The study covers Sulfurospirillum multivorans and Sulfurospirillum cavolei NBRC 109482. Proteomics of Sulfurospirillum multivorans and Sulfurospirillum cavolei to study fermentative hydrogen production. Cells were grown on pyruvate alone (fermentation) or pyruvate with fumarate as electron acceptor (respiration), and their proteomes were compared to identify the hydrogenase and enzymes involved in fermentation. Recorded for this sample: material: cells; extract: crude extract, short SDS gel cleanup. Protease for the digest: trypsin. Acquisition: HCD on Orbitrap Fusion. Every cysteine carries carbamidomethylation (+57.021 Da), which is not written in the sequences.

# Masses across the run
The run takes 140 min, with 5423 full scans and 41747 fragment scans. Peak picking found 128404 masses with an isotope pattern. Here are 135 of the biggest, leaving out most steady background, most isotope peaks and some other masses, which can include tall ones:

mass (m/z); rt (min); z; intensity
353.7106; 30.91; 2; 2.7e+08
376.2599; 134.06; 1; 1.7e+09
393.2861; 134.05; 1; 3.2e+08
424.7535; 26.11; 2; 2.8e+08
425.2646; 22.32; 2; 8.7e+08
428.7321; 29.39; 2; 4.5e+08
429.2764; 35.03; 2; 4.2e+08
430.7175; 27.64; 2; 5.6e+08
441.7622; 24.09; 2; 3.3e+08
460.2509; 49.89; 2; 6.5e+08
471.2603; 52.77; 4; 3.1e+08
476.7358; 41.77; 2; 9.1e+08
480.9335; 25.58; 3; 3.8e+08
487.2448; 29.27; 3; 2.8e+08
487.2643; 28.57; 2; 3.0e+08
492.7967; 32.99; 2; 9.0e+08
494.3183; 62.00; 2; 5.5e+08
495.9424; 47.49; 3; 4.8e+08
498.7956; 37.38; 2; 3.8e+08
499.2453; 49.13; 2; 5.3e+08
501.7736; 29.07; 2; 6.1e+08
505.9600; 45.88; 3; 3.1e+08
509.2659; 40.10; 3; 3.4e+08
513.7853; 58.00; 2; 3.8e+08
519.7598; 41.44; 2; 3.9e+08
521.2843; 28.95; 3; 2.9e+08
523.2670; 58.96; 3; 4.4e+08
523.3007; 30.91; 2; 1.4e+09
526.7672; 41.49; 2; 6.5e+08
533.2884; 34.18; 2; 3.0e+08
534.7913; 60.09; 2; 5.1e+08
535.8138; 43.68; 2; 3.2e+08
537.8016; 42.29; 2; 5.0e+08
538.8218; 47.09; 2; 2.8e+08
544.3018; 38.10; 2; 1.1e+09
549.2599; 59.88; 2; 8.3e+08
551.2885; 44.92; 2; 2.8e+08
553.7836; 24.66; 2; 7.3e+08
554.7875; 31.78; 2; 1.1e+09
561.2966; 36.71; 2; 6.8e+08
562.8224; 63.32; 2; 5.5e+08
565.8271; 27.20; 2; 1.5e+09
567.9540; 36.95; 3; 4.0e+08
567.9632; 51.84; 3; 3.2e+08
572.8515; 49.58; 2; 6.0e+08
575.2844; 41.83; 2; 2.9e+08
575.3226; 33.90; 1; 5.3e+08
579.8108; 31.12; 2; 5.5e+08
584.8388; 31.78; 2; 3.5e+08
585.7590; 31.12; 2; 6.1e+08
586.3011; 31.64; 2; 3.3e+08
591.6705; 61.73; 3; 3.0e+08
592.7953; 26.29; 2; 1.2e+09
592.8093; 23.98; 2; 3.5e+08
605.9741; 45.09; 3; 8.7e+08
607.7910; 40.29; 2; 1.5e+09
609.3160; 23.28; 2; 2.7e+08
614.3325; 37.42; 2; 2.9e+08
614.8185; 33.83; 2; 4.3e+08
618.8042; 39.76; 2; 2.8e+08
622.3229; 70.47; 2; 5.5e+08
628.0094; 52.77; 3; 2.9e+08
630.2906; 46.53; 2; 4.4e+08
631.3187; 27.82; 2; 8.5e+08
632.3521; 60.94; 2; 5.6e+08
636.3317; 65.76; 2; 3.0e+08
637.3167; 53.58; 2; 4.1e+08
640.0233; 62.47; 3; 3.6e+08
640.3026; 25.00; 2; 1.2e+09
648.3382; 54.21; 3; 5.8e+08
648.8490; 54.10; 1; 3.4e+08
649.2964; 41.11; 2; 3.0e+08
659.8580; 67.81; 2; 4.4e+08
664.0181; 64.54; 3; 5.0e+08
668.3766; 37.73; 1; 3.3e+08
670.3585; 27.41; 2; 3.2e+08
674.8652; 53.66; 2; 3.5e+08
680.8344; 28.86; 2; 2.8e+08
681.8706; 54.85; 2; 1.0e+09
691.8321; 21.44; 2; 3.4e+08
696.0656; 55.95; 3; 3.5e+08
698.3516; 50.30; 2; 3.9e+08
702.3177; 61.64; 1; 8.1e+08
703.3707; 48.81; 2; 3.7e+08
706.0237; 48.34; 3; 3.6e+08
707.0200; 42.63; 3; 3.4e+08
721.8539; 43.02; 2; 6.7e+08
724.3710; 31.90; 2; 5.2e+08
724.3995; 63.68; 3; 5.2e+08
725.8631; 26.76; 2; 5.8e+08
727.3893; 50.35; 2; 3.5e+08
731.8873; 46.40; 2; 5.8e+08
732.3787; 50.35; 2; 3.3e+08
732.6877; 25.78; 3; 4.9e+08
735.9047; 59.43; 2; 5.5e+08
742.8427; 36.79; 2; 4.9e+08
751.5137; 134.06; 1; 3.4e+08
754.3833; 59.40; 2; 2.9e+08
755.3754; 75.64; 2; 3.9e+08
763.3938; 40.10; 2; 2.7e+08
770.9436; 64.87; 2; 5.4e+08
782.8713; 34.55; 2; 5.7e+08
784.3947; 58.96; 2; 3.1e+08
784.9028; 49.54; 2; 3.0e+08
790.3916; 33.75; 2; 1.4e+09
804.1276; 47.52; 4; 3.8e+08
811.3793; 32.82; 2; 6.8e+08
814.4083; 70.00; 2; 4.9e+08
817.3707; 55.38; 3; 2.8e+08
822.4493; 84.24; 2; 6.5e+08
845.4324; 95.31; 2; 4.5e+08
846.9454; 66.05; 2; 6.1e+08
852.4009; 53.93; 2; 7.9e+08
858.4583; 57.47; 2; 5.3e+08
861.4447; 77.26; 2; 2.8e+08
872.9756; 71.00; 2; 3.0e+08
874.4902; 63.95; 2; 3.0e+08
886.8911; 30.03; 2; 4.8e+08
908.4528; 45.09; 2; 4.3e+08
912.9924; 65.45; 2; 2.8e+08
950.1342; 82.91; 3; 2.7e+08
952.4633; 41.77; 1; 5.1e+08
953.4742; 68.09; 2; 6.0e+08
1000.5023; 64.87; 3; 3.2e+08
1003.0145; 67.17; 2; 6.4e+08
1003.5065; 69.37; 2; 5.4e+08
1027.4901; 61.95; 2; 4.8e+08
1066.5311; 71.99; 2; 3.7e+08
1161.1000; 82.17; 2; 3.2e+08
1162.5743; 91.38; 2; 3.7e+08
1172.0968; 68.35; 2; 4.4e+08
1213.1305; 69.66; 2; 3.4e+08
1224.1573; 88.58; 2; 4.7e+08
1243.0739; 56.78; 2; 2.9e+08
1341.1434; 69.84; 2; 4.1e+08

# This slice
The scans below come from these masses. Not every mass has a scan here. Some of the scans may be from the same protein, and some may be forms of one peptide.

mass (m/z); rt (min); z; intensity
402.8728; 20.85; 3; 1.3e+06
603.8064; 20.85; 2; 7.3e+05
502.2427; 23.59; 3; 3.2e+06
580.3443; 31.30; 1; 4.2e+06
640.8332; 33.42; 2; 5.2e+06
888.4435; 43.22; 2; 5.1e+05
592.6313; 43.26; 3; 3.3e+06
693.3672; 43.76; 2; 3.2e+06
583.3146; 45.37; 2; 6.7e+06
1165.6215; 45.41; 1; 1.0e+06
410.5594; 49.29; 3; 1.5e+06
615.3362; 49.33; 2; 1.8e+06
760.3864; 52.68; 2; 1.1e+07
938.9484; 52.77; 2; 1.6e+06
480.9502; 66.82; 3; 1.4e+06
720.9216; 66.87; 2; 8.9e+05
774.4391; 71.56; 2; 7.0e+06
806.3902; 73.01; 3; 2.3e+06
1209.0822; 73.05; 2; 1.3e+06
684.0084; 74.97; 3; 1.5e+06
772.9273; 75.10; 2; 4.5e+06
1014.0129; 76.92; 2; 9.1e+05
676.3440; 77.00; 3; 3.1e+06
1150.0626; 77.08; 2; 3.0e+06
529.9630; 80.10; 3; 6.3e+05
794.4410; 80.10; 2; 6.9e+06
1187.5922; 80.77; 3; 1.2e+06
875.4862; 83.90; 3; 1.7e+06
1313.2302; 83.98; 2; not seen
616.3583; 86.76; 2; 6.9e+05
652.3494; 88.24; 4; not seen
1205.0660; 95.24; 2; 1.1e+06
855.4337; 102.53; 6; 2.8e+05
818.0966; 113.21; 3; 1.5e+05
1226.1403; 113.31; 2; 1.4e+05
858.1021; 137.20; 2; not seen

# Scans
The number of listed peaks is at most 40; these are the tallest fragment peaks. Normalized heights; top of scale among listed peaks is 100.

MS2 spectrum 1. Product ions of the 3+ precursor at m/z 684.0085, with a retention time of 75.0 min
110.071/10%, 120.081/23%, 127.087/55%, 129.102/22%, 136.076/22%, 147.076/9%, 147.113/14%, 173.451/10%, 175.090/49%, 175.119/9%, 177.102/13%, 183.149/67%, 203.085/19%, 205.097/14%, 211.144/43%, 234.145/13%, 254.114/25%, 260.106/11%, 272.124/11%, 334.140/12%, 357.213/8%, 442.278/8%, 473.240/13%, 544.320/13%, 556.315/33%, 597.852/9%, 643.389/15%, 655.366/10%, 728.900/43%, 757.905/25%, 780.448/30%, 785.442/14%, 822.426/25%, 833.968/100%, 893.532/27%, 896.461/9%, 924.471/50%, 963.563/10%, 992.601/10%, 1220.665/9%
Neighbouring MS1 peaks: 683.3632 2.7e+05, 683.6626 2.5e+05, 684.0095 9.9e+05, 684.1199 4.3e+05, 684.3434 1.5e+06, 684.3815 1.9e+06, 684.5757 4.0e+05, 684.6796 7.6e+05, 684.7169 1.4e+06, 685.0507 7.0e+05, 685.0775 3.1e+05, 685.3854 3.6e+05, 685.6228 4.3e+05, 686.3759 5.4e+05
Fragment annotation: F immonium at 120.08, y1-H2O at 129.10, Y immonium at 136.08, y1 at 147.11, a2 at 175.09, b2 at 203.09, y2 at 234.15, b3 at 260.11, int GFE at 334.14, y12 2+ at 757.91, y13 2+ at 822.43, y15 2+ at 924.47, y8 at 963.56, y10 at 1220.67
Match: AMGFEFFQEYRPLSLSK
Conf.: confident
Close rivals: none
From: Type-4 uracil-DNA glycosylase (SMUL_1205, A0AA86DXW3)
Likely co-fragmented peptide: SSPLPLFDTTVLHVNAALR/3 at m/z 684.38, with y1 at 175.12, b3 at 272.12, y5 at 544.32, y6 at 643.39, y7 at 780.45, y8 at 893.53, y9 at 992.60

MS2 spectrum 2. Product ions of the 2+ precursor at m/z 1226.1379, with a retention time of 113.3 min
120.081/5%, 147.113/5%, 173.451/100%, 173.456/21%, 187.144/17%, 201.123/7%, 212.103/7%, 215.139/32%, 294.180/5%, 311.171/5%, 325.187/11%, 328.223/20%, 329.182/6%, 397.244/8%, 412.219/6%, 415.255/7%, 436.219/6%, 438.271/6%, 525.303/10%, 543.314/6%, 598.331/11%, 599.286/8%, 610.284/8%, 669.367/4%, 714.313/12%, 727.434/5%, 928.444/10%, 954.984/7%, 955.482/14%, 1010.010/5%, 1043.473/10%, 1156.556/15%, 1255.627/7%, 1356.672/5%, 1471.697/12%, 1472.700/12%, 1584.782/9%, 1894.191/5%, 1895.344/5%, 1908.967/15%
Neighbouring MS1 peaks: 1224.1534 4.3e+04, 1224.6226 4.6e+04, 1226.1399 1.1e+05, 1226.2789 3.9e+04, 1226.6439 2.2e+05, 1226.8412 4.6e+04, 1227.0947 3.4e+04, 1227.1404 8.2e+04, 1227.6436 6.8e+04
Fragment annotation: F immonium at 120.08, y1 at 147.11, a2 at 187.14, int LS at 201.12, int PN at 212.10, b2 at 215.14, y2 at 294.18, int LSQ-H2O at 311.17, int PNL at 325.19, b3 at 328.22, int LSQ at 329.18, b4-H2O at 397.24, b4 at 415.26, int PNLI at 438.27, b5-H2O at 525.30, b5 at 543.31, y5 at 599.29, y6 at 714.31, y8 at 928.44, y17 2+ at 954.98, y17 2+ isotope at 955.48, y18-H2O 2+ at 1010.01, y9 at 1043.47, y10 at 1156.56, y11 at 1255.63, y12 at 1356.67, y13 at 1471.70, y13 isotope at 1472.70, y14 at 1584.78, y17 at 1908.97
Match: TILSQPNLIDTVLDTIDSSMFK
Conf.: confident
Close rivals: none
From: DNA primase (dnaG, A0AA86APB0)

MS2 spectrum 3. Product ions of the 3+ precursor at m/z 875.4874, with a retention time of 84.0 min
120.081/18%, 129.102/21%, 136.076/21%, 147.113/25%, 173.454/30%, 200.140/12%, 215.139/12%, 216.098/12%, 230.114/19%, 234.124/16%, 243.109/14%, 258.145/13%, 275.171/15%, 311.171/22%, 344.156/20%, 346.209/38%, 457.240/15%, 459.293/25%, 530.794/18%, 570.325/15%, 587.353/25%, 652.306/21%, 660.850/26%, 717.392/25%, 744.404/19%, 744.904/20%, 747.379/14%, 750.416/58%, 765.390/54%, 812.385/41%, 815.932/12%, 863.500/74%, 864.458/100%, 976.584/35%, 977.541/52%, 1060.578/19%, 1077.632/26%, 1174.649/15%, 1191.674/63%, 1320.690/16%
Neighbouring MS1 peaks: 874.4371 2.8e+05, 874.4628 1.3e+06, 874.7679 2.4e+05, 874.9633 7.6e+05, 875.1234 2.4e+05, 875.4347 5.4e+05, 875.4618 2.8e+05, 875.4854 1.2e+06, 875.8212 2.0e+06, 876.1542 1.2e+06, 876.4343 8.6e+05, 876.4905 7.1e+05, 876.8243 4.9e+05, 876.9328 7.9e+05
Fragment annotation: y1-H2O at 129.10, Y immonium at 136.08, y1 at 147.11, int TI at 215.14, int NT at 216.10, int TQ at 230.11, int QN at 243.11, y2-NH3 at 258.15, y2 at 275.17, int TQN at 344.16, y3 at 346.21, int LTQN at 457.24, y4 at 459.29, b10-H2O 2+ at 530.79, y5-NH3 at 570.33, y5 at 587.35, b6 at 652.31, b12 2+ at 660.85, b13 2+ at 717.39, b7-H2O at 747.38, y6 at 750.42, b7 at 765.39, b15-H2O 2+ at 815.93, y7 at 863.50, b8 at 864.46, y8 at 976.58, b9 at 977.54, b10-H2O at 1060.58, y9 at 1077.63, y10-NH3 at 1174.65, y10 at 1191.67, b12 at 1320.69
Match: IANHDTIVLTQNINTILYQIAQK
Conf.: confident
Close rivals: none
From: ADP-heptose-lps heptosyltransferase II (SMUL_2495, A0AA86E0H3)

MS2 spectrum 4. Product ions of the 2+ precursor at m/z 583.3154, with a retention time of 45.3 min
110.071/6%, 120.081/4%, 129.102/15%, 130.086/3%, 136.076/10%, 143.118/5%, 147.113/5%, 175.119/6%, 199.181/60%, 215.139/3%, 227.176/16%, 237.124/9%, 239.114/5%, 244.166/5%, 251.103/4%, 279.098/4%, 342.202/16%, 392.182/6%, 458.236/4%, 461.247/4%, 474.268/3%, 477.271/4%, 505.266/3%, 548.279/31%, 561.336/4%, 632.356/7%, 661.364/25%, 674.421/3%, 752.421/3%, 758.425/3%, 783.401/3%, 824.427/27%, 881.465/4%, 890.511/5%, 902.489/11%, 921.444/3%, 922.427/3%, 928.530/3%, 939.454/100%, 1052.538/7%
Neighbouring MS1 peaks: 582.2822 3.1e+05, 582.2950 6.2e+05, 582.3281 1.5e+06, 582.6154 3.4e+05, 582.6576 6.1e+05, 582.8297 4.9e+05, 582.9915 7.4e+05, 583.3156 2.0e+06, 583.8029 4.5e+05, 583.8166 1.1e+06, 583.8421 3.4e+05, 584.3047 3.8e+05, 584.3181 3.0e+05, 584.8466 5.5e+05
Fragment annotation: Y immonium at 136.08, y1 at 175.12, a2 at 199.18, b2 at 227.18, int DY-CO at 251.10, int DY at 279.10, b3 at 342.20, int IDY at 392.18, y4 at 461.25, a4 at 477.27, b4 at 505.27, y5 at 548.28, y6 at 661.36, y7 at 824.43, y8-H2O at 921.44, y8-NH3 at 922.43, y8 at 939.45, y9 at 1052.54
Match: LIDYLSNATR
Conf.: confident
Close rivals: none
From: ADP-heptose-lps heptosyltransferase II (SMUL_2495, A0AA86E0H3)

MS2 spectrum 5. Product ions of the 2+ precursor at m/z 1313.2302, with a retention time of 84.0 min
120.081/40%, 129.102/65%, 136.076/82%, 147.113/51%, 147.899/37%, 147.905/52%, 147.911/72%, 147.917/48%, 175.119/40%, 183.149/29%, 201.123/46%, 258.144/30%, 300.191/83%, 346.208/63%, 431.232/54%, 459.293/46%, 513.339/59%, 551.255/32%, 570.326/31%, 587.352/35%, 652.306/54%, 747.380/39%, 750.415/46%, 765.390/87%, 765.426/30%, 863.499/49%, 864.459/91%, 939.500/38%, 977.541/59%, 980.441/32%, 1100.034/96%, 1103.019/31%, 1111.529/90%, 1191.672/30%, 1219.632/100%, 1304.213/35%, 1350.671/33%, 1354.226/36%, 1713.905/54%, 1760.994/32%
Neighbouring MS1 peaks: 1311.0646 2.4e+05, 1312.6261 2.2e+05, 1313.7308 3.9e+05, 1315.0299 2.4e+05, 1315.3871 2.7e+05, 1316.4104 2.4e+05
Fragment annotation: y1-H2O at 129.10, Y immonium at 136.08, y1 at 147.11, y2-NH3 at 258.14, y3 at 346.21, y4 at 459.29, b5 at 551.26, y5-NH3 at 570.33, y5 at 587.35, b6 at 652.31, b7-H2O at 747.38, y6 at 750.42, b7 at 765.39, y13-NH3 2+ at 765.43, y7 at 863.50, b8 at 864.46, b9 at 977.54, y10 at 1191.67, precursor-NH3 2+ at 1304.21, y15 at 1760.99
Match: IANHDTIVLTQNINTILYQIAQK isolated at M+1
Conf.: confident
Close rivals: none
From: ADP-heptose-lps heptosyltransferase II (SMUL_2495, A0AA86E0H3)

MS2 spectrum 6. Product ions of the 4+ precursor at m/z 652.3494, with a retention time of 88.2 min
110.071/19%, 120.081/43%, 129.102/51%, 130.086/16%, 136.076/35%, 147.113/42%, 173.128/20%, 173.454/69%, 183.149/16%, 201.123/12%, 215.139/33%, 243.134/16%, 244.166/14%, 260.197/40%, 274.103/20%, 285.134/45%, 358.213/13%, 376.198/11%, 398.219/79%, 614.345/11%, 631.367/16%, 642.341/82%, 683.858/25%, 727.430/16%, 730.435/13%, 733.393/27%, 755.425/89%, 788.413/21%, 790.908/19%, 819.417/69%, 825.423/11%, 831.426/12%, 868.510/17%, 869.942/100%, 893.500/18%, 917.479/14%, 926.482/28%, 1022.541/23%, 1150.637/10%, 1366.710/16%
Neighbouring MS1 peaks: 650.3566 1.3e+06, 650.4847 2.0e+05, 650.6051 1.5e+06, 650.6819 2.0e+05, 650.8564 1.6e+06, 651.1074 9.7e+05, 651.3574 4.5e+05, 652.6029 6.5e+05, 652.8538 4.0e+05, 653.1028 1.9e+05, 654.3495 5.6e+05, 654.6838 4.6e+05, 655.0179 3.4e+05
Fragment annotation: H immonium at 110.07, F immonium at 120.08, y1-H2O at 129.10, y1-NH3 at 130.09, Y immonium at 136.08, y1 at 147.11, int LT at 215.14, int EI at 243.13, y2 at 260.20, int TGD at 274.10, b2 at 285.13, int LPF at 358.21, b3 at 398.22, y5-NH3 at 614.35, y5 at 631.37, b5 at 642.34, y11 2+ at 683.86, a6 at 727.43, y6 at 730.44, y12 2+ at 733.39, b6 at 755.43, y13 2+ at 790.91, y14 2+ at 819.42, b7 at 868.51, y15 2+ at 869.94, y7 at 893.50, y16-H2O 2+ at 917.48, y16 2+ at 926.48, y8 at 1022.54, y9 at 1150.64, y11 at 1366.71
Match: FHLPFILTGDVSEKEYVEEILK
Conf.: confident
Close rivals: none
From: ADP-heptose-lps heptosyltransferase II (SMUL_2495, A0AA86E0H3)

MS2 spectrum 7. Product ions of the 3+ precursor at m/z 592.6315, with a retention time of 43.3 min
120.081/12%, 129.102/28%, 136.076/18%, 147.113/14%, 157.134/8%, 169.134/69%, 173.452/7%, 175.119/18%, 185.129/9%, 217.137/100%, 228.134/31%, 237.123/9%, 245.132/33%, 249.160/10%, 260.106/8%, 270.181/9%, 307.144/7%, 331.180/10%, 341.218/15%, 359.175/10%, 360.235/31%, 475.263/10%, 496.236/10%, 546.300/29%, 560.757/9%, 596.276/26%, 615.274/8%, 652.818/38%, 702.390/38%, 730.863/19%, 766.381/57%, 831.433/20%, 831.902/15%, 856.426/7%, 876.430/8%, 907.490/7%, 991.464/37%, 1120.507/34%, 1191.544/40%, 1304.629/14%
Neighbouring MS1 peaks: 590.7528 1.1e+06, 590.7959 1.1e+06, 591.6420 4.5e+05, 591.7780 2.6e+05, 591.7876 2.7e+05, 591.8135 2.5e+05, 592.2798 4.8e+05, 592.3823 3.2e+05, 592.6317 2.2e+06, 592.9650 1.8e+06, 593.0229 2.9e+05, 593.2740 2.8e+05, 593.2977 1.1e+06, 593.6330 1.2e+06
Fragment annotation: int LA-CO at 157.13, y1 at 175.12, int LA at 185.13, a2 at 217.14, int AGV at 228.13, b2 at 245.13, int MAG at 260.11, int GVL at 270.18, int AGVL at 341.22, int MAGV at 359.18, y3 at 360.24, y4 at 475.26, y9 2+ at 496.24, y5 at 546.30, y10 2+ at 560.76, y11 2+ at 596.28, y12 2+ at 652.82, y7 at 702.39, y14 2+ at 730.86, y15 2+ at 766.38, y8 at 831.43, y16 2+ at 831.90, y9 at 991.46, y10 at 1120.51, y11 at 1191.54, y12 at 1304.63
Match: IMAGVLAECEGVADGKR
Conf.: confident
Close rivals: none
From: YqeY-like protein (SMUL_1485, A0AA86DZG1)

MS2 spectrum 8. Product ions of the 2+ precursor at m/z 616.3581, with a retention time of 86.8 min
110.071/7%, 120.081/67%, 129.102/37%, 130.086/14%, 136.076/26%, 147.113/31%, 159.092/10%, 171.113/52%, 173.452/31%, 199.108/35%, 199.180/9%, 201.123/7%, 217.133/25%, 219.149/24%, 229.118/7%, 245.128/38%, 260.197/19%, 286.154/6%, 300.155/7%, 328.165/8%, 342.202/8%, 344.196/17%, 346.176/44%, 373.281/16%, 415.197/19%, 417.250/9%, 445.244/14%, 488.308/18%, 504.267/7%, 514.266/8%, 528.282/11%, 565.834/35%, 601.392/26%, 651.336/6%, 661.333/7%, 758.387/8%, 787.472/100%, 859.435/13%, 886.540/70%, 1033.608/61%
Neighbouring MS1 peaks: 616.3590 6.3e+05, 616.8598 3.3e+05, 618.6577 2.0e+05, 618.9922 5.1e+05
Fragment annotation: F immonium at 120.08, y1-H2O at 129.10, y1-NH3 at 130.09, y1 at 147.11, W immonium at 159.09, a2 at 171.11, b2 at 199.11, int LD-CO at 201.12, int PF-CO at 217.13, int LD at 229.12, int PF at 245.13, y2 at 260.20, int VW at 286.15, b3-H2O at 328.17, int LDI at 342.20, int PFV at 344.20, b3 at 346.18, y3 at 373.28, int WLD at 415.20, a4 at 417.25, b4 at 445.24, y4 at 488.31, int VWLD at 514.27, int WLDI at 528.28, y9 2+ at 565.83, y5 at 601.39, int PFVWLD at 758.39, y6 at 787.47, b7 at 859.44, y7 at 886.54, y8 at 1033.61
Match: TPFVWLDILK
Conf.: confident
Close rivals: none
From: Glycosyltransferase (SMUL_3181, A0AA86AR98)

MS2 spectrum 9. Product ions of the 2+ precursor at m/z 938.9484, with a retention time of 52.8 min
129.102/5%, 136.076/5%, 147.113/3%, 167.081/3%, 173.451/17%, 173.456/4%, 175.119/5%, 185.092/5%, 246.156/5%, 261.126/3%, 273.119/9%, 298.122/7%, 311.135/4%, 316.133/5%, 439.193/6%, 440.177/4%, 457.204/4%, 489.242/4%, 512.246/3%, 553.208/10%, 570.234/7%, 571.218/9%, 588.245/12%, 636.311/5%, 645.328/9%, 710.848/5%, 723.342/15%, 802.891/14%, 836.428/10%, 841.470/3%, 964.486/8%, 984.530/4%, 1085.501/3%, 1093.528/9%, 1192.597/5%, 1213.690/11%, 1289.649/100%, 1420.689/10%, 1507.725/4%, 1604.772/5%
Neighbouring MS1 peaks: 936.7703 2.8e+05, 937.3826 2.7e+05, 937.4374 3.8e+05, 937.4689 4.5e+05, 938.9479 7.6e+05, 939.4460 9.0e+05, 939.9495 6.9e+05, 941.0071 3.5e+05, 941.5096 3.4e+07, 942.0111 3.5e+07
Fragment annotation: int PS-H2O at 167.08, y1 at 175.12, int PS at 185.09, y2 at 246.16, b3 at 273.12, int PSM-H2O at 298.12, int PSM at 316.13, b5-H2O at 439.19, b5-NH3 at 440.18, b5 at 457.20, y4 at 489.24, b6-H2O at 570.23, b6-NH3 at 571.22, b6 at 588.25, y5 at 636.31, y11 2+ at 645.33, y12 2+ at 710.85, y6 at 723.34, y14 2+ at 802.89, y7 at 836.43, y8 at 964.49, y9 at 1093.53, y10 at 1192.60, y11 at 1289.65, y12 at 1420.69, y13 at 1507.73, y14 at 1604.77
Match: TGNPSMPVEQISFNEAR
Conf.: confident
Close rivals: none
From: FGE-sulfatase superfamily protein (SMUL_2130, A0AA86DYM0)

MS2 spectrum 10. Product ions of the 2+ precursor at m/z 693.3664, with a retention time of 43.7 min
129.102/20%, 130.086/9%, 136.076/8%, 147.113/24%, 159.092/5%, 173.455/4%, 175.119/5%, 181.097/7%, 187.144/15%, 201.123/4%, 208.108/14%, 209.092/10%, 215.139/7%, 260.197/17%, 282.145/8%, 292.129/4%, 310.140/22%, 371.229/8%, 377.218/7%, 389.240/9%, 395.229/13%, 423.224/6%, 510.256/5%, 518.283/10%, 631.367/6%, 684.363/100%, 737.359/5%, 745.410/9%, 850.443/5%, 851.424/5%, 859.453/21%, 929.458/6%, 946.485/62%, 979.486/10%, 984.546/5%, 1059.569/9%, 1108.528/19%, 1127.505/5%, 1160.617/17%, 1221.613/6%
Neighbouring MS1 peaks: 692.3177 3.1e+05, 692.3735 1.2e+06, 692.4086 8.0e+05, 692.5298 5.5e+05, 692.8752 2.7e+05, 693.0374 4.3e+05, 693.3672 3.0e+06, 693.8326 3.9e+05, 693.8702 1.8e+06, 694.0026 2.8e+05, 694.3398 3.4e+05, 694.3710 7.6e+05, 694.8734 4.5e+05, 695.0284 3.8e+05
Fragment annotation: y1-H2O at 129.10, y1-NH3 at 130.09, y1 at 147.11, int TL-CO at 187.14, int LS at 201.12, b2-H2O at 208.11, b2-NH3 at 209.09, int TL at 215.14, y2 at 260.20, b3-NH3 at 310.14, y3-H2O at 371.23, y3 at 389.24, b4-NH3 at 423.22, b5-NH3 at 510.26, y4 at 518.28, y5 at 631.37, precursor-H2O 2+ at 684.36, b7-H2O at 737.36, y6 at 745.41, b8-H2O at 850.44, b8-NH3 at 851.42, y7 at 859.45, y8-NH3 at 929.46, y8 at 946.49, b9-H2O at 979.49, y9 at 1059.57, b10-H2O at 1108.53, y10 at 1160.62, b11-H2O at 1221.61
Match: QPTLSNNLEELK
Conf.: confident
Close rivals: none
From: Type-4 uracil-DNA glycosylase (SMUL_1205, A0AA86DXW3)

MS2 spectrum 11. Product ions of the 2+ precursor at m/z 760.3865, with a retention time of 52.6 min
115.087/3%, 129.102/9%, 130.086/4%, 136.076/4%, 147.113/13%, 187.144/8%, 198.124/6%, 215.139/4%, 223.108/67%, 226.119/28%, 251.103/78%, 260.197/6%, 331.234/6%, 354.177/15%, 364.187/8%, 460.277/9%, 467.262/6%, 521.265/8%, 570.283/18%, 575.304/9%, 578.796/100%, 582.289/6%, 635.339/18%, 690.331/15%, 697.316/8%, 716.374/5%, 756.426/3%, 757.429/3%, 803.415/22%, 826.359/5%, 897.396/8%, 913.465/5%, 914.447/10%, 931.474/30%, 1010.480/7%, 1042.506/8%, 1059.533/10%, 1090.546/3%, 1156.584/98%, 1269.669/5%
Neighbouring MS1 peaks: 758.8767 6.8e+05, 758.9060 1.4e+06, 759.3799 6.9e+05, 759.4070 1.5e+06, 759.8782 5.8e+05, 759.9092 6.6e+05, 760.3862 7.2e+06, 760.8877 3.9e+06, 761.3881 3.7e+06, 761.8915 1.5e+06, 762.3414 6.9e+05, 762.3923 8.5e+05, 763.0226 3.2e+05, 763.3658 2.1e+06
Fragment annotation: y1-H2O at 129.10, y1-NH3 at 130.09, Y immonium at 136.08, y1 at 147.11, int PQ-CO at 198.12, a2 at 223.11, int PQ at 226.12, b2 at 251.10, y2 at 260.20, y3 at 331.23, int PQQ at 354.18, b3 at 364.19, y4 at 460.28, int LPQQ at 467.26, y9-H2O 2+ at 521.27, y10-NH3 2+ at 570.28, y5 at 575.30, y10 2+ at 578.80, int PQQLD at 582.29, y11 2+ at 635.34, y6 at 690.33, int PQQLDD at 697.32, y7 at 803.42, y8-H2O at 913.47, y8-NH3 at 914.45, y8 at 931.47, y9-NH3 at 1042.51, y9 at 1059.53, y10 at 1156.58, y11 at 1269.67
Match: SYLPQQLDDEALK
Conf.: confident
Close rivals: none
From: YqeY-like protein (SMUL_1485, A0AA86DZG1)

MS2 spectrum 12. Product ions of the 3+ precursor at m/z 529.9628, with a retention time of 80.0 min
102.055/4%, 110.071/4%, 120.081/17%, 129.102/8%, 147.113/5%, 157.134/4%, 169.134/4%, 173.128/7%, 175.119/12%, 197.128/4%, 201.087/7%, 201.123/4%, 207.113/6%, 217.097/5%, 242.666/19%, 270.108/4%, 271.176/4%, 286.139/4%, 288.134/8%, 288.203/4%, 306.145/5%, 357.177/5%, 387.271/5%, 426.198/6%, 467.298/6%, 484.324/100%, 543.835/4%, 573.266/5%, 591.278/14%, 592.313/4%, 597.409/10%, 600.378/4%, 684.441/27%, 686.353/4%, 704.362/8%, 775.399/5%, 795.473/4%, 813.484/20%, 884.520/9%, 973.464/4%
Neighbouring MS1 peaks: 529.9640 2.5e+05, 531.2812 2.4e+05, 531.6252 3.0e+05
Fragment annotation: E immonium at 102.06, F immonium at 120.08, int PV-CO at 169.13, int SL-CO at 173.13, y1 at 175.12, int PV at 197.13, int AE at 201.09, int SL at 201.12, a2 at 207.11, b2-H2O at 217.10, y4 2+ at 242.67, y2-NH3 at 271.18, int LGD at 286.14, b3-H2O at 288.13, y2 at 288.20, b3 at 306.15, int ALGD at 357.18, y3 at 387.27, y4-NH3 at 467.30, y4 at 484.32, b6-H2O at 573.27, b6 at 591.28, y5 at 597.41, y6 at 684.44, b7-H2O at 686.35, b7 at 704.36, b8 at 775.40, y7-H2O at 795.47, y7 at 813.48, y8 at 884.52, b10-H2O at 973.46
Match: FSALGDIAESLPVLR
Conf.: confident
Close rivals: none
From: ADP-heptose-lps heptosyltransferase II (SMUL_2495, A0AA86E0H3)

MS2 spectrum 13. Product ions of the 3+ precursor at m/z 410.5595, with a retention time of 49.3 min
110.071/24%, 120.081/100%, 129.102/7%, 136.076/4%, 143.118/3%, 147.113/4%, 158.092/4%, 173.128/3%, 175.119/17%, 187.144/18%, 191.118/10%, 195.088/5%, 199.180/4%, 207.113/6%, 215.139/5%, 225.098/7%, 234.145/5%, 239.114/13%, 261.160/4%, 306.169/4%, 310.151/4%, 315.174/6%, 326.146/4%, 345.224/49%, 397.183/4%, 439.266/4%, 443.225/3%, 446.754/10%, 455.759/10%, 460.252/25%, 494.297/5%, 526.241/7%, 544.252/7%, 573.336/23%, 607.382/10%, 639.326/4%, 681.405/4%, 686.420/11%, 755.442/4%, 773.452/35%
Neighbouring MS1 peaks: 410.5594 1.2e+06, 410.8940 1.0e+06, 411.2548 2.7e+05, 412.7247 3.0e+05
Fragment annotation: H immonium at 110.07, F immonium at 120.08, y1-NH3 at 158.09, y1 at 175.12, a2 at 191.12, int HS at 225.10, int TH at 239.11, int ATH at 310.15, int THS at 326.15, y3 at 345.22, int ATHS at 397.18, b8 2+ at 443.23, y8-H2O 2+ at 446.75, y8 2+ at 455.76, y4 at 460.25, b5-H2O at 526.24, b5 at 544.25, y5 at 573.34, b6-H2O at 639.33, y6 at 686.42, y7-H2O at 755.44, y7 at 773.45
Match: FATHSILDGLR
Conf.: confident
Close rivals: none
From: Glycosyltransferase (SMUL_3181, A0AA86AR98)

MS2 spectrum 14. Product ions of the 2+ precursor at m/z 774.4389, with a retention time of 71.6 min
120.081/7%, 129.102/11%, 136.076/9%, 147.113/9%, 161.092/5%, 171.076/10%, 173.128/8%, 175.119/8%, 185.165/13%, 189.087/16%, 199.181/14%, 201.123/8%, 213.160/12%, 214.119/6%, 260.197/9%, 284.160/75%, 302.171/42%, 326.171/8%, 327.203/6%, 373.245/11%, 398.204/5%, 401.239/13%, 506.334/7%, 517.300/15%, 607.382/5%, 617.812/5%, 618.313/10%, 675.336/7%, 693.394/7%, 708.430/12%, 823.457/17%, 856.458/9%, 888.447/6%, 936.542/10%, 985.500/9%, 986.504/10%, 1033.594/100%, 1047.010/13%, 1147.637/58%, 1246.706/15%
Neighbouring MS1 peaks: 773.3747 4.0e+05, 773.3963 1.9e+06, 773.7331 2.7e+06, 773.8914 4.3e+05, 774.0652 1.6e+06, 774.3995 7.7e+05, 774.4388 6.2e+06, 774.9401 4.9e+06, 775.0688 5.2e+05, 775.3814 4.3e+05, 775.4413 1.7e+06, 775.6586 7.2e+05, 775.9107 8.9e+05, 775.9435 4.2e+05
Fragment annotation: F immonium at 120.08, y1-H2O at 129.10, y1 at 147.11, a2 at 161.09, b2-H2O at 171.08, int SL-CO at 173.13, int LV-CO at 185.17, b2 at 189.09, int SL at 201.12, int LV at 213.16, int VN at 214.12, y2 at 260.20, b3-H2O at 284.16, b3 at 302.17, int PLD at 326.17, int LVN at 327.20, a4 at 373.25, b4 at 401.24, y4 at 506.33, y9 2+ at 517.30, y5 at 607.38, int PLDTTF at 675.34, y6 at 708.43, y7 at 823.46, y8 at 936.54, y9 at 1033.59, y10 at 1147.64, y11 at 1246.71
Match: TSLVNPLDTTFVLK
Conf.: confident
Close rivals: none
From: ADP-heptose-lps heptosyltransferase II (SMUL_2495, A0AA86E0H3)

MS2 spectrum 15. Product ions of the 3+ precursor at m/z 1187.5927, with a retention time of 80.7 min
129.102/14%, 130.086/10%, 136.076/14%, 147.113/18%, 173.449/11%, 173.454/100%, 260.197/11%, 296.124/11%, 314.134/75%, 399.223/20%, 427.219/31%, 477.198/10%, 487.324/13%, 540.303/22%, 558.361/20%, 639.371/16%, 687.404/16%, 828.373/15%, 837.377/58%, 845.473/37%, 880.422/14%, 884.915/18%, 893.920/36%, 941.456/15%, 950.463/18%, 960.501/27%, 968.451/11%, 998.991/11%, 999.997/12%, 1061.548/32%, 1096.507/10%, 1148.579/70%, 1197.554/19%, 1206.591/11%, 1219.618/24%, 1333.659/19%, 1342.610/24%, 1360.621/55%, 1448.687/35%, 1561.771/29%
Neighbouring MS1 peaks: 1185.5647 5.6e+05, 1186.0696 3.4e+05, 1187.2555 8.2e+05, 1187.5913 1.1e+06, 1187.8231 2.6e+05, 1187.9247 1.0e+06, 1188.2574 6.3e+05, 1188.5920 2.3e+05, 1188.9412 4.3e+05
Fragment annotation: y1-H2O at 129.10, y1-NH3 at 130.09, Y immonium at 136.08, y1 at 147.11, y2 at 260.20, int PTD-H2O at 296.12, int PTD at 314.13, int PTDI at 427.22, int YPTD at 477.20, y4 at 487.32, int PTDIL at 540.30, y5 at 558.36, int PTDILV at 639.37, y6 at 687.40, b14-H2O 2+ at 828.37, b14 2+ at 837.38, y8 at 845.47, b15-H2O 2+ at 884.92, b15 2+ at 893.92, b16-H2O 2+ at 941.46, b16 2+ at 950.46, y9 at 960.50, b8 at 968.45, b17 2+ at 1000.00, y10 at 1061.55, b9 at 1096.51, y11 at 1148.58, b10 at 1197.55, b21 2+ at 1206.59, y12 at 1219.62, y13 at 1333.66, b11-H2O at 1342.61, b11 at 1360.62, y14 at 1448.69, y15 at 1561.77
Match: ECIDSLLHQTYPTDILVIDNASTDGTEANLIK isolated at M+1
Conf.: confident
Close rivals: none
From: Glycosyltransferase (SMUL_3181, A0AA86AR98)

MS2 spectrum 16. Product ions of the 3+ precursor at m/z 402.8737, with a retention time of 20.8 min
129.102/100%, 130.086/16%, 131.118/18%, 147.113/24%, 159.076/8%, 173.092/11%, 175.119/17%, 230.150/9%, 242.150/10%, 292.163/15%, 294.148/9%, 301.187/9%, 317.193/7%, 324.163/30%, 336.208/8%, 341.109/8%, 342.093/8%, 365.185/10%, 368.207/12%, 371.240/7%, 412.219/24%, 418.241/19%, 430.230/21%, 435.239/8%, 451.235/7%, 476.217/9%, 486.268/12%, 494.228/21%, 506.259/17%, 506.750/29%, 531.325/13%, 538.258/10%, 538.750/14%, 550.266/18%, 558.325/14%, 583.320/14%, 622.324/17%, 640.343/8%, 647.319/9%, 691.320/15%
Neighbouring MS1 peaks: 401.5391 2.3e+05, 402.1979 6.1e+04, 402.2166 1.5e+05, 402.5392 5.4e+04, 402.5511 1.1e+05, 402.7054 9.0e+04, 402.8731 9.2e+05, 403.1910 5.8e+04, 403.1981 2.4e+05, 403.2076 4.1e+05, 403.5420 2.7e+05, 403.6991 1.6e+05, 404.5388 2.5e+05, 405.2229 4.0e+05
Fragment annotation: y1-H2O at 129.10, y1-NH3 at 130.09, y1 at 147.11, y2-CH4SO at 230.15, b2 at 242.15, y2 at 294.15, y3-CH4SO at 301.19, y6-CH4SO 2+ at 336.21, y3 at 365.19, y6 2+ at 368.21, y4-CH4SO at 430.23, y4-H2O at 476.22, y4 at 494.23, y9-H2O 2+ at 538.26, y9-NH3 2+ at 538.75, y5-CH4SO at 558.33, y5 at 622.32
Match: LQDDLKEAM(ox)K
Conf.: confident
Close rivals: none
From: YqeY-like protein (SMUL_1485, A0AA86DZG1)

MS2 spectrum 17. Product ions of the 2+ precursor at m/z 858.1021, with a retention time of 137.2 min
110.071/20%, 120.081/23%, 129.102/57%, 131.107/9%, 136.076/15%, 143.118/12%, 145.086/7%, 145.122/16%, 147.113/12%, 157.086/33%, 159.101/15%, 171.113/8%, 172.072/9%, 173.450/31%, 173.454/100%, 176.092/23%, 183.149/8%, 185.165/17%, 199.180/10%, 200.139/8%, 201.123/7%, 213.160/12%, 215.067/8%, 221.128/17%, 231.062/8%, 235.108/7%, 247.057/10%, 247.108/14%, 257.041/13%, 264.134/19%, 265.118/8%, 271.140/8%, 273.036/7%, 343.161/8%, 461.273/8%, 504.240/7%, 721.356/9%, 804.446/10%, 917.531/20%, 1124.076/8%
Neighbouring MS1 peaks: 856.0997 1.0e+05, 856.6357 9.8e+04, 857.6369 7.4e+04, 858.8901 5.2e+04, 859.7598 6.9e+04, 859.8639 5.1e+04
Fragment annotation: -
Match: unidentified

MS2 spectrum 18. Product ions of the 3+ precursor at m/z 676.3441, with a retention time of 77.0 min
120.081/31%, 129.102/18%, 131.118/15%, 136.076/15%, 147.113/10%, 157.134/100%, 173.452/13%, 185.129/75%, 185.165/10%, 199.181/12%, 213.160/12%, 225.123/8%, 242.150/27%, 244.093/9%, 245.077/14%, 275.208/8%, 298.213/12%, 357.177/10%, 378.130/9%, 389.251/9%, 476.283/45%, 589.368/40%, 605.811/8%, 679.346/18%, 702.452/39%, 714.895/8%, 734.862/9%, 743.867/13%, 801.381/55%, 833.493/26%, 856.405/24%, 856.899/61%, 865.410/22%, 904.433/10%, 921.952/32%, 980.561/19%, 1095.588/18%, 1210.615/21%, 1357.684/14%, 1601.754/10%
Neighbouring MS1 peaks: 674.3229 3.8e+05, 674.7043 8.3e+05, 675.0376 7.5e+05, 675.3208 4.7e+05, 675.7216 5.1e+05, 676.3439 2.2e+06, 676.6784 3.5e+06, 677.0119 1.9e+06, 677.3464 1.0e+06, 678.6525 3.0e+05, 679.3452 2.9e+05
Fragment annotation: F immonium at 120.08, y1-H2O at 129.10, y1 at 147.11, a2 at 157.13, b2 at 185.13, int LQ at 242.15, int QD at 244.09, int DE at 245.08, y2 at 275.21, b3 at 298.21, int LQD at 357.18, int FDD at 378.13, y3 at 389.25, y4 at 476.28, y5 at 589.37, y10 2+ at 605.81, y11 2+ at 679.35, y6 at 702.45, y12-H2O 2+ at 734.86, y12 2+ at 743.87, y13 2+ at 801.38, y7 at 833.49, y14-H2O 2+ at 856.41, y14-NH3 2+ at 856.90, y14 2+ at 865.41, y15 2+ at 921.95, y8 at 980.56, y9 at 1095.59, y10 at 1210.62, y11 at 1357.68, y13 at 1601.75
Match: ALLQDEFDDFMLLSNKK
Conf.: confident
Close rivals: none
From: ADP-heptose-lps heptosyltransferase II (SMUL_2495, A0AA86E0H3)

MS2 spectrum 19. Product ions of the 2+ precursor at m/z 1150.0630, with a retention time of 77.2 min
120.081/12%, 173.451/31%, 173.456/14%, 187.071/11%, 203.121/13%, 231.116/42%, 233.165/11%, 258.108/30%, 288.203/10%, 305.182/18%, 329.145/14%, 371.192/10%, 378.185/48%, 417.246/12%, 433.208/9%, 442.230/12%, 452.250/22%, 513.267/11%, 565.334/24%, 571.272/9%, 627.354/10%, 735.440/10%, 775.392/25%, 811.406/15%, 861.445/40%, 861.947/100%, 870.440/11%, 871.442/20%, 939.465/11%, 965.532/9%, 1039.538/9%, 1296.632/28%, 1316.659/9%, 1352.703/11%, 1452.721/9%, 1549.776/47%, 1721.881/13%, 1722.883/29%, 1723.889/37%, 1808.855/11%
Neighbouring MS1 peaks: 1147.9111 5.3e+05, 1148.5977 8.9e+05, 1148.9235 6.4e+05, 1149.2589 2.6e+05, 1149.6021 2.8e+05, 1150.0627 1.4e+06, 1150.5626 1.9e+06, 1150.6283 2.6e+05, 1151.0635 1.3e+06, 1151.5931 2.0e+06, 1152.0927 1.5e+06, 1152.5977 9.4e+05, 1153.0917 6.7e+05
Fragment annotation: F immonium at 120.08, a2 at 203.12, b2 at 231.12, y3 at 305.18, b3 at 378.19, int FIGD at 433.21, y4 at 452.25, y5 at 565.33, y7 at 735.44, y15 2+ at 775.39, y9 at 965.53, y12 at 1296.63, y14 at 1452.72, y15 at 1549.78, y18 at 1808.86
Match: VMFIGDSPGVSEDETGILFTGK
Conf.: confident
Close rivals: none
From: Type-4 uracil-DNA glycosylase (SMUL_1205, A0AA86DXW3)

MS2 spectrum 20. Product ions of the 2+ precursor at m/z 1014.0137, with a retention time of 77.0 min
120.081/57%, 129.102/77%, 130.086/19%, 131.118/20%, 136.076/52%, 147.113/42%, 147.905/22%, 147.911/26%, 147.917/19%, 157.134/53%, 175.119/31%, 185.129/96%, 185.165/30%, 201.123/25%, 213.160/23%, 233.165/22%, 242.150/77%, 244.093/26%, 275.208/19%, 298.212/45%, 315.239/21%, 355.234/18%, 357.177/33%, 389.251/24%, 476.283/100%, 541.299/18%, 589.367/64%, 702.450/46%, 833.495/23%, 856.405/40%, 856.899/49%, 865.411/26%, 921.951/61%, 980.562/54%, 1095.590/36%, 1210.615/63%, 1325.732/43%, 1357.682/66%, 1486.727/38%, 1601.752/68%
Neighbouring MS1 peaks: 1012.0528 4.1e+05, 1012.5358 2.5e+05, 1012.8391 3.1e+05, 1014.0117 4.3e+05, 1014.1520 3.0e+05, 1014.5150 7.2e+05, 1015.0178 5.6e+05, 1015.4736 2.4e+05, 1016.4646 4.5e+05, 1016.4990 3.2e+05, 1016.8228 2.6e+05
Same neutral mass as scan 18, in a different charge state and at about the same time. Recurring here: scan 18's y7, y8, y9, y10, y11, y13, y14 2+ and y15 2+.
Fragment annotation: F immonium at 120.08, y1-H2O at 129.10, y1-NH3 at 130.09, y1 at 147.11, a2 at 157.13, b2 at 185.13, int LS at 201.12, int LQ at 242.15, int QD at 244.09, y2 at 275.21, b3 at 298.21, int LLQ at 355.23, int LQD at 357.18, y3 at 389.25, y4 at 476.28, b5 at 541.30, y5 at 589.37, y6 at 702.45, y7 at 833.50, y14-H2O 2+ at 856.41, y14-NH3 2+ at 856.90, y14 2+ at 865.41, y15 2+ at 921.95, y8 at 980.56, y9 at 1095.59, y10 at 1210.62, y11 at 1357.68, y12 at 1486.73, y13 at 1601.75
Match: ALLQDEFDDFMLLSNKK
Conf.: confident
Close rivals: none
From: ADP-heptose-lps heptosyltransferase II (SMUL_2495, A0AA86E0H3)

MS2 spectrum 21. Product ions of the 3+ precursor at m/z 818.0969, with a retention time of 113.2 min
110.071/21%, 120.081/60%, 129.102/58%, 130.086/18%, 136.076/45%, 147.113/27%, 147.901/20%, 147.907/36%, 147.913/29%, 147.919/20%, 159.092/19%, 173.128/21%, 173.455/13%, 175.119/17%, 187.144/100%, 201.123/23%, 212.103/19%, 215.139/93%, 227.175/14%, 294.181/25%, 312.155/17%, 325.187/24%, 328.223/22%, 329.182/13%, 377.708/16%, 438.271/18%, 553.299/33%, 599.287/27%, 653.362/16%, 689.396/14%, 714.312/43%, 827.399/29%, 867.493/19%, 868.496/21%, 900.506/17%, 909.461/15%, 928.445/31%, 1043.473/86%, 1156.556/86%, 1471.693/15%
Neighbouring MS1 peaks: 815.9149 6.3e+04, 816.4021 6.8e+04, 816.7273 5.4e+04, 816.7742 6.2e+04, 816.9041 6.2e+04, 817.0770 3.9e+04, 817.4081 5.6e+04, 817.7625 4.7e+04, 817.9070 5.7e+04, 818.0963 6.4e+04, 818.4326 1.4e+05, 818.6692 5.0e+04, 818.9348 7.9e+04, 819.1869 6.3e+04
Fragment annotation: F immonium at 120.08, y1-H2O at 129.10, y1-NH3 at 130.09, y1 at 147.11, int LS-CO at 173.13, a2 at 187.14, int LS at 201.12, int PN at 212.10, b2 at 215.14, int IL at 227.18, y2 at 294.18, int PNL at 325.19, b3 at 328.22, int LSQ at 329.18, int PNLI at 438.27, int PNLID at 553.30, y5 at 599.29, y6 at 714.31, y7 at 827.40, b8 at 867.49, b8 isotope at 868.50, y8 at 928.45, y9 at 1043.47, y10 at 1156.56, y13 at 1471.69
Match: TILSQPNLIDTVLDTIDSSMFK isolated at M+1
Conf.: confident
Close rivals: none
From: DNA primase (dnaG, A0AA86APB0)

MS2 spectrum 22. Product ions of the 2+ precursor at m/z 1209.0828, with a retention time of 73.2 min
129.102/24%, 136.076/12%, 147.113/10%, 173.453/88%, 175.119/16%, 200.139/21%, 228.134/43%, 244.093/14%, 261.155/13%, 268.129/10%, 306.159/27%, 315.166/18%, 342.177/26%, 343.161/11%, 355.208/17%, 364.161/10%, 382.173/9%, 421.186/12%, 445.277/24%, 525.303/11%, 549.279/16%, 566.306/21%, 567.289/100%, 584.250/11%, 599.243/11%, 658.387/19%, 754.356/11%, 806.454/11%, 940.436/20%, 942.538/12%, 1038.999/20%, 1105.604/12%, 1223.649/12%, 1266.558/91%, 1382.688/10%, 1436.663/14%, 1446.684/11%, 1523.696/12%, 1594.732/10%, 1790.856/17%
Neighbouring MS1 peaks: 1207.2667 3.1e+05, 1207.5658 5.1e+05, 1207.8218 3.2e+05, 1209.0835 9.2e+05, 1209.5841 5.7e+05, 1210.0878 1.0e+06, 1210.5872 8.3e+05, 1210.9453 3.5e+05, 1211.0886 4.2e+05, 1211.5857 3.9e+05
Fragment annotation: Y immonium at 136.08, y1 at 175.12, a2 at 200.14, b2 at 228.13, y2 at 306.16, int VASG at 315.17, b3 at 342.18, y3 at 421.19, int PVASGI at 525.30, y4 at 584.25, y6 at 754.36, y7 at 940.44, y10 at 1266.56, y12 at 1436.66, y13 at 1523.70, y14 at 1594.73, y16 at 1790.86
Match: NINPTSPVASGIPNDWGIYDMR
Conf.: confident
Close rivals: none
From: FGE-sulfatase superfamily protein (SMUL_2130, A0AA86DYM0)

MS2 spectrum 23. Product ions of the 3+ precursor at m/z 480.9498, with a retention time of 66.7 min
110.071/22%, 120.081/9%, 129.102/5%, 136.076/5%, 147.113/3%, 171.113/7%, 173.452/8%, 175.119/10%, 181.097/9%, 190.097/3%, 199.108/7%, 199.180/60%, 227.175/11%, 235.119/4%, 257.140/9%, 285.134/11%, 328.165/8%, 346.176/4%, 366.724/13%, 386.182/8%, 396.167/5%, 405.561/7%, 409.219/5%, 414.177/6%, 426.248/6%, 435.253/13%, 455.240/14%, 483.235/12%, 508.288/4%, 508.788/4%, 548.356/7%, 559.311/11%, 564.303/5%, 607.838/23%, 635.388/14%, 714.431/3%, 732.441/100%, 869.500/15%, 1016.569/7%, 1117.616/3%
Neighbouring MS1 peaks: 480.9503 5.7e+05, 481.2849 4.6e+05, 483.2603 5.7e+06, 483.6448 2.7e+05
Fragment annotation: H immonium at 110.07, F immonium at 120.08, int PT-CO at 171.11, y1 at 175.12, int PT-H2O at 181.10, int PT at 199.11, a2 at 199.18, b2 at 227.18, int HP at 235.12, int FH-CO at 257.14, int FH at 285.13, int PTF-H2O at 328.17, int PTF at 346.18, y6 2+ at 366.72, int TFH at 386.18, y10 3+ at 405.56, y7-H2O 2+ at 426.25, y7 2+ at 435.25, int PTFH at 483.24, y8 2+ at 508.79, y4 at 548.36, y9 2+ at 559.31, y10 2+ at 607.84, y5 at 635.39, y6-H2O at 714.43, y6 at 732.44, y7 at 869.50, y8 at 1016.57, y9 at 1117.62
Match: LIPTFHPSFLLR
Conf.: confident
Close rivals: none
From: Type-4 uracil-DNA glycosylase (SMUL_1205, A0AA86DXW3)

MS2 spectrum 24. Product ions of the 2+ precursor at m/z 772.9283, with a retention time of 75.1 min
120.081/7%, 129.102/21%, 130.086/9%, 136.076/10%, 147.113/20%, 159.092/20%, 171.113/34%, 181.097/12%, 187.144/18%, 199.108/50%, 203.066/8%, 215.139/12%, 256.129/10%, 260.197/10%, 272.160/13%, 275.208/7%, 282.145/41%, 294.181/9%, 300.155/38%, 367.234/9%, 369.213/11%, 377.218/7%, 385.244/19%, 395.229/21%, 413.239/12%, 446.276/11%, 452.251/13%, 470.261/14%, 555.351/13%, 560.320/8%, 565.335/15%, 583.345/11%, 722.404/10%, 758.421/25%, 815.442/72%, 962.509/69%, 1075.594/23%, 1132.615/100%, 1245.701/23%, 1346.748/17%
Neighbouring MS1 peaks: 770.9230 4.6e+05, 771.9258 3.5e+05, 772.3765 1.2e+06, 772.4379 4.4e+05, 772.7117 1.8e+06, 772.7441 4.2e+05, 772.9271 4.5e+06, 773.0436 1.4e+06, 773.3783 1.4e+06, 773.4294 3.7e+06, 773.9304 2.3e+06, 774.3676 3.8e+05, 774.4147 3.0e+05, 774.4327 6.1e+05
Fragment annotation: F immonium at 120.08, y1-H2O at 129.10, y1-NH3 at 130.09, y1 at 147.11, W immonium at 159.09, a2 at 171.11, b2-H2O at 181.10, int TI-CO at 187.14, b2 at 199.11, int TI at 215.14, int GPT at 256.13, y2 at 260.20, a3 at 272.16, b3-H2O at 282.15, b3 at 300.16, int PTIG at 369.21, a4 at 385.24, b4-H2O at 395.23, b4 at 413.24, y3 at 446.28, b5-H2O at 452.25, b5 at 470.26, a6 at 555.35, y4 at 560.32, b6-H2O at 565.34, b6 at 583.35, y13 2+ at 722.40, y6 at 758.42, y7 at 815.44, y8 at 962.51, y9 at 1075.59, y10 at 1132.62, y11 at 1245.70, y12 at 1346.75
Match: TPTIGLFGPTNWIK
Conf.: confident
Close rivals: none
From: ADP-heptose-lps heptosyltransferase II (SMUL_2495, A0AA86E0H3)

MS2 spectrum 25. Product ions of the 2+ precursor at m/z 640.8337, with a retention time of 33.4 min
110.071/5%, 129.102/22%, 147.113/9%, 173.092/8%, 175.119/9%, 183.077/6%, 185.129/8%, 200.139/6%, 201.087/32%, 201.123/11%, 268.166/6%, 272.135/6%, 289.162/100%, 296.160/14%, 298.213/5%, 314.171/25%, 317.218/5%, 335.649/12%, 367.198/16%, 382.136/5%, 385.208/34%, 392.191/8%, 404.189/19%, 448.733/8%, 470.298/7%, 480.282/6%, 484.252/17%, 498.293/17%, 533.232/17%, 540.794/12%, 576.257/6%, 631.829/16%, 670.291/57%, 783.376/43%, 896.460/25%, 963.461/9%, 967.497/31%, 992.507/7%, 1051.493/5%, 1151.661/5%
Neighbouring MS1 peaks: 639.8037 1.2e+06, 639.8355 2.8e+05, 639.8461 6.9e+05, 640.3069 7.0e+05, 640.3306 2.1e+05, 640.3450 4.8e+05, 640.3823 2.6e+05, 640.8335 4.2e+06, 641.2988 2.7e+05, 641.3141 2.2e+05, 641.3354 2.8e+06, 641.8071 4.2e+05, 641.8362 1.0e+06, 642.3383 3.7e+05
Fragment annotation: -
Match: no peptide assigned

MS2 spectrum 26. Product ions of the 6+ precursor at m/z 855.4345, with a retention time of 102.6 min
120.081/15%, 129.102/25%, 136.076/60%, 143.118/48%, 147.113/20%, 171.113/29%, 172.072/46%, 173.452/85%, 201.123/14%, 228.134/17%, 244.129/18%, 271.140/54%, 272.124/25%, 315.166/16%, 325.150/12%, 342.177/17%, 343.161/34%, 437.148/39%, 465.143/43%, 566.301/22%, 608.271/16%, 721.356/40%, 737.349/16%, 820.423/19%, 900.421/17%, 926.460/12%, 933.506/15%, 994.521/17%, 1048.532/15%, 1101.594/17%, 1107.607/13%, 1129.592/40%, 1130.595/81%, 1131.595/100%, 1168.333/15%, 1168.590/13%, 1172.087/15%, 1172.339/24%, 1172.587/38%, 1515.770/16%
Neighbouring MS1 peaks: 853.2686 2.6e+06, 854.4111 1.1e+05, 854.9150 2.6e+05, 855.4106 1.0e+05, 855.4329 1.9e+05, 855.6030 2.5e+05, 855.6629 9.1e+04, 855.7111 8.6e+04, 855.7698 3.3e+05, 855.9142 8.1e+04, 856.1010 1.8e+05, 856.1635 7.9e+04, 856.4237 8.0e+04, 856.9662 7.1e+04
Fragment annotation: -
Match: unassigned

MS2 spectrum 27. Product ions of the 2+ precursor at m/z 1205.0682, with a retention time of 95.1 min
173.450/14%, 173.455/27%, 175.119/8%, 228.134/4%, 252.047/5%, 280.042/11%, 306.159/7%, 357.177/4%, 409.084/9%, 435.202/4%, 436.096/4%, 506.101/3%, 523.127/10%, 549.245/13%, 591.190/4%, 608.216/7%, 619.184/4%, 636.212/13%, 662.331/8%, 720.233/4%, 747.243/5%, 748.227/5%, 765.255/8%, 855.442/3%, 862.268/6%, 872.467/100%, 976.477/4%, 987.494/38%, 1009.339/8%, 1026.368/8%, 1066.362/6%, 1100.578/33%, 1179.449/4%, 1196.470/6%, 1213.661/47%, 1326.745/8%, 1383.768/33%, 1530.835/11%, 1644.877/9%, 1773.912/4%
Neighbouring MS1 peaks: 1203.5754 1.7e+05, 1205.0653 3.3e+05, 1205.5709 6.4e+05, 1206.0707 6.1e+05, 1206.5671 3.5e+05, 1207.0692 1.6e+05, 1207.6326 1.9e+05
Fragment annotation: -
Match: no reliable match

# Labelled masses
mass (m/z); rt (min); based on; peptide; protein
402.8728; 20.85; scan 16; LQDDLKEAM(ox)K; YqeY-like protein (A0AA86DZG1)
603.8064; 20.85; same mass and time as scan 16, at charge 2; LQDDLKEAM(ox)K; YqeY-like protein (A0AA86DZG1)
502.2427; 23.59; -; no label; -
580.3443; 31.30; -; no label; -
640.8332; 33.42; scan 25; no label; -
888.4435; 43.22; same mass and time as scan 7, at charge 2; IMAGVLAECEGVADGKR; YqeY-like protein (A0AA86DZG1)
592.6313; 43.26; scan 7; IMAGVLAECEGVADGKR; YqeY-like protein (A0AA86DZG1)
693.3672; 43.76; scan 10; QPTLSNNLEELK; Type-4 uracil-DNA glycosylase (A0AA86DXW3)
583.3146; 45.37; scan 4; LIDYLSNATR; ADP-heptose-lps heptosyltransferase II (A0AA86E0H3)
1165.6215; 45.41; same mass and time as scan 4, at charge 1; LIDYLSNATR; ADP-heptose-lps heptosyltransferase II (A0AA86E0H3)
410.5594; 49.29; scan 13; FATHSILDGLR; Glycosyltransferase (A0AA86AR98)
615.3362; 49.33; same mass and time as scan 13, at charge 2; FATHSILDGLR; Glycosyltransferase (A0AA86AR98)
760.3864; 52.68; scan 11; SYLPQQLDDEALK; YqeY-like protein (A0AA86DZG1)
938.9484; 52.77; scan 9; TGNPSMPVEQISFNEAR; FGE-sulfatase superfamily protein (A0AA86DYM0)
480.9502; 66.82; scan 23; LIPTFHPSFLLR; Type-4 uracil-DNA glycosylase (A0AA86DXW3)
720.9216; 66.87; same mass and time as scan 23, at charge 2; LIPTFHPSFLLR; Type-4 uracil-DNA glycosylase (A0AA86DXW3)
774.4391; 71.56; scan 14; TSLVNPLDTTFVLK; ADP-heptose-lps heptosyltransferase II (A0AA86E0H3)
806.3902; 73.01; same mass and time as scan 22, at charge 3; NINPTSPVASGIPNDWGIYDMR; FGE-sulfatase superfamily protein (A0AA86DYM0)
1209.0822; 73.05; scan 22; NINPTSPVASGIPNDWGIYDMR; FGE-sulfatase superfamily protein (A0AA86DYM0)
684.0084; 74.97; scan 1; AMGFEFFQEYRPLSLSK; Type-4 uracil-DNA glycosylase (A0AA86DXW3)
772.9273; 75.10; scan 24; TPTIGLFGPTNWIK; ADP-heptose-lps heptosyltransferase II (A0AA86E0H3)
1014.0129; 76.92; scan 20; ALLQDEFDDFMLLSNKK; ADP-heptose-lps heptosyltransferase II (A0AA86E0H3)
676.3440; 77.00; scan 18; ALLQDEFDDFMLLSNKK; ADP-heptose-lps heptosyltransferase II (A0AA86E0H3)
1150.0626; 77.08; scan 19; VMFIGDSPGVSEDETGILFTGK; Type-4 uracil-DNA glycosylase (A0AA86DXW3)
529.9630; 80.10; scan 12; FSALGDIAESLPVLR; ADP-heptose-lps heptosyltransferase II (A0AA86E0H3)
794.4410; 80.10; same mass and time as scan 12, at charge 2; FSALGDIAESLPVLR; ADP-heptose-lps heptosyltransferase II (A0AA86E0H3)
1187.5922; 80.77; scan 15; ECIDSLLHQTYPTDILVIDNASTDGTEANLIK isolated at M+1; Glycosyltransferase (A0AA86AR98)
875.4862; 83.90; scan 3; IANHDTIVLTQNINTILYQIAQK; ADP-heptose-lps heptosyltransferase II (A0AA86E0H3)
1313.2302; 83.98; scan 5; IANHDTIVLTQNINTILYQIAQK isolated at M+1; ADP-heptose-lps heptosyltransferase II (A0AA86E0H3)
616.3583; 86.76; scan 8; TPFVWLDILK; Glycosyltransferase (A0AA86AR98)
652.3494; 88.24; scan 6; FHLPFILTGDVSEKEYVEEILK; ADP-heptose-lps heptosyltransferase II (A0AA86E0H3)
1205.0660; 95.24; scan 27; no label; -
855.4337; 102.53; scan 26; no label; -
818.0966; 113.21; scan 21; TILSQPNLIDTVLDTIDSSMFK isolated at M+1; dnaG
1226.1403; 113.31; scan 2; TILSQPNLIDTVLDTIDSSMFK; dnaG
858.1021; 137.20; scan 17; no label; -

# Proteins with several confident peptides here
- Scans 1, 10, 19 and 23: 4 peptides of Type-4 uracil-DNA glycosylase (SMUL_1205, A0AA86DXW3). These scans cover residues 18-46, 75-96 and 190-201 of its 220 residues.
- Scans 3, 4, 5, 6, 12, 14, 18, 20 and 24: 7 peptides of ADP-heptose-lps heptosyltransferase II (SMUL_2495, A0AA86E0H3). These scans cover residues 8-22, 38-54, 84-130, 166-187 and 231-244 of its 295 residues.
- Scans 7, 11 and 16: 3 peptides of YqeY-like protein (SMUL_1485, A0AA86DZG1). These scans cover residues 8-17, 89-101 and 122-138 of its 148 residues.
- Scans 8, 13 and 15: 3 peptides of Glycosyltransferase (SMUL_3181, A0AA86AR98). These scans cover residues 23-54, 271-280 and 302-312 of its 326 residues.
- Scans 9 and 22: 2 peptides of FGE-sulfatase superfamily protein (SMUL_2130, A0AA86DYM0). These scans cover residues 104-120 and 172-193 of its 261 residues.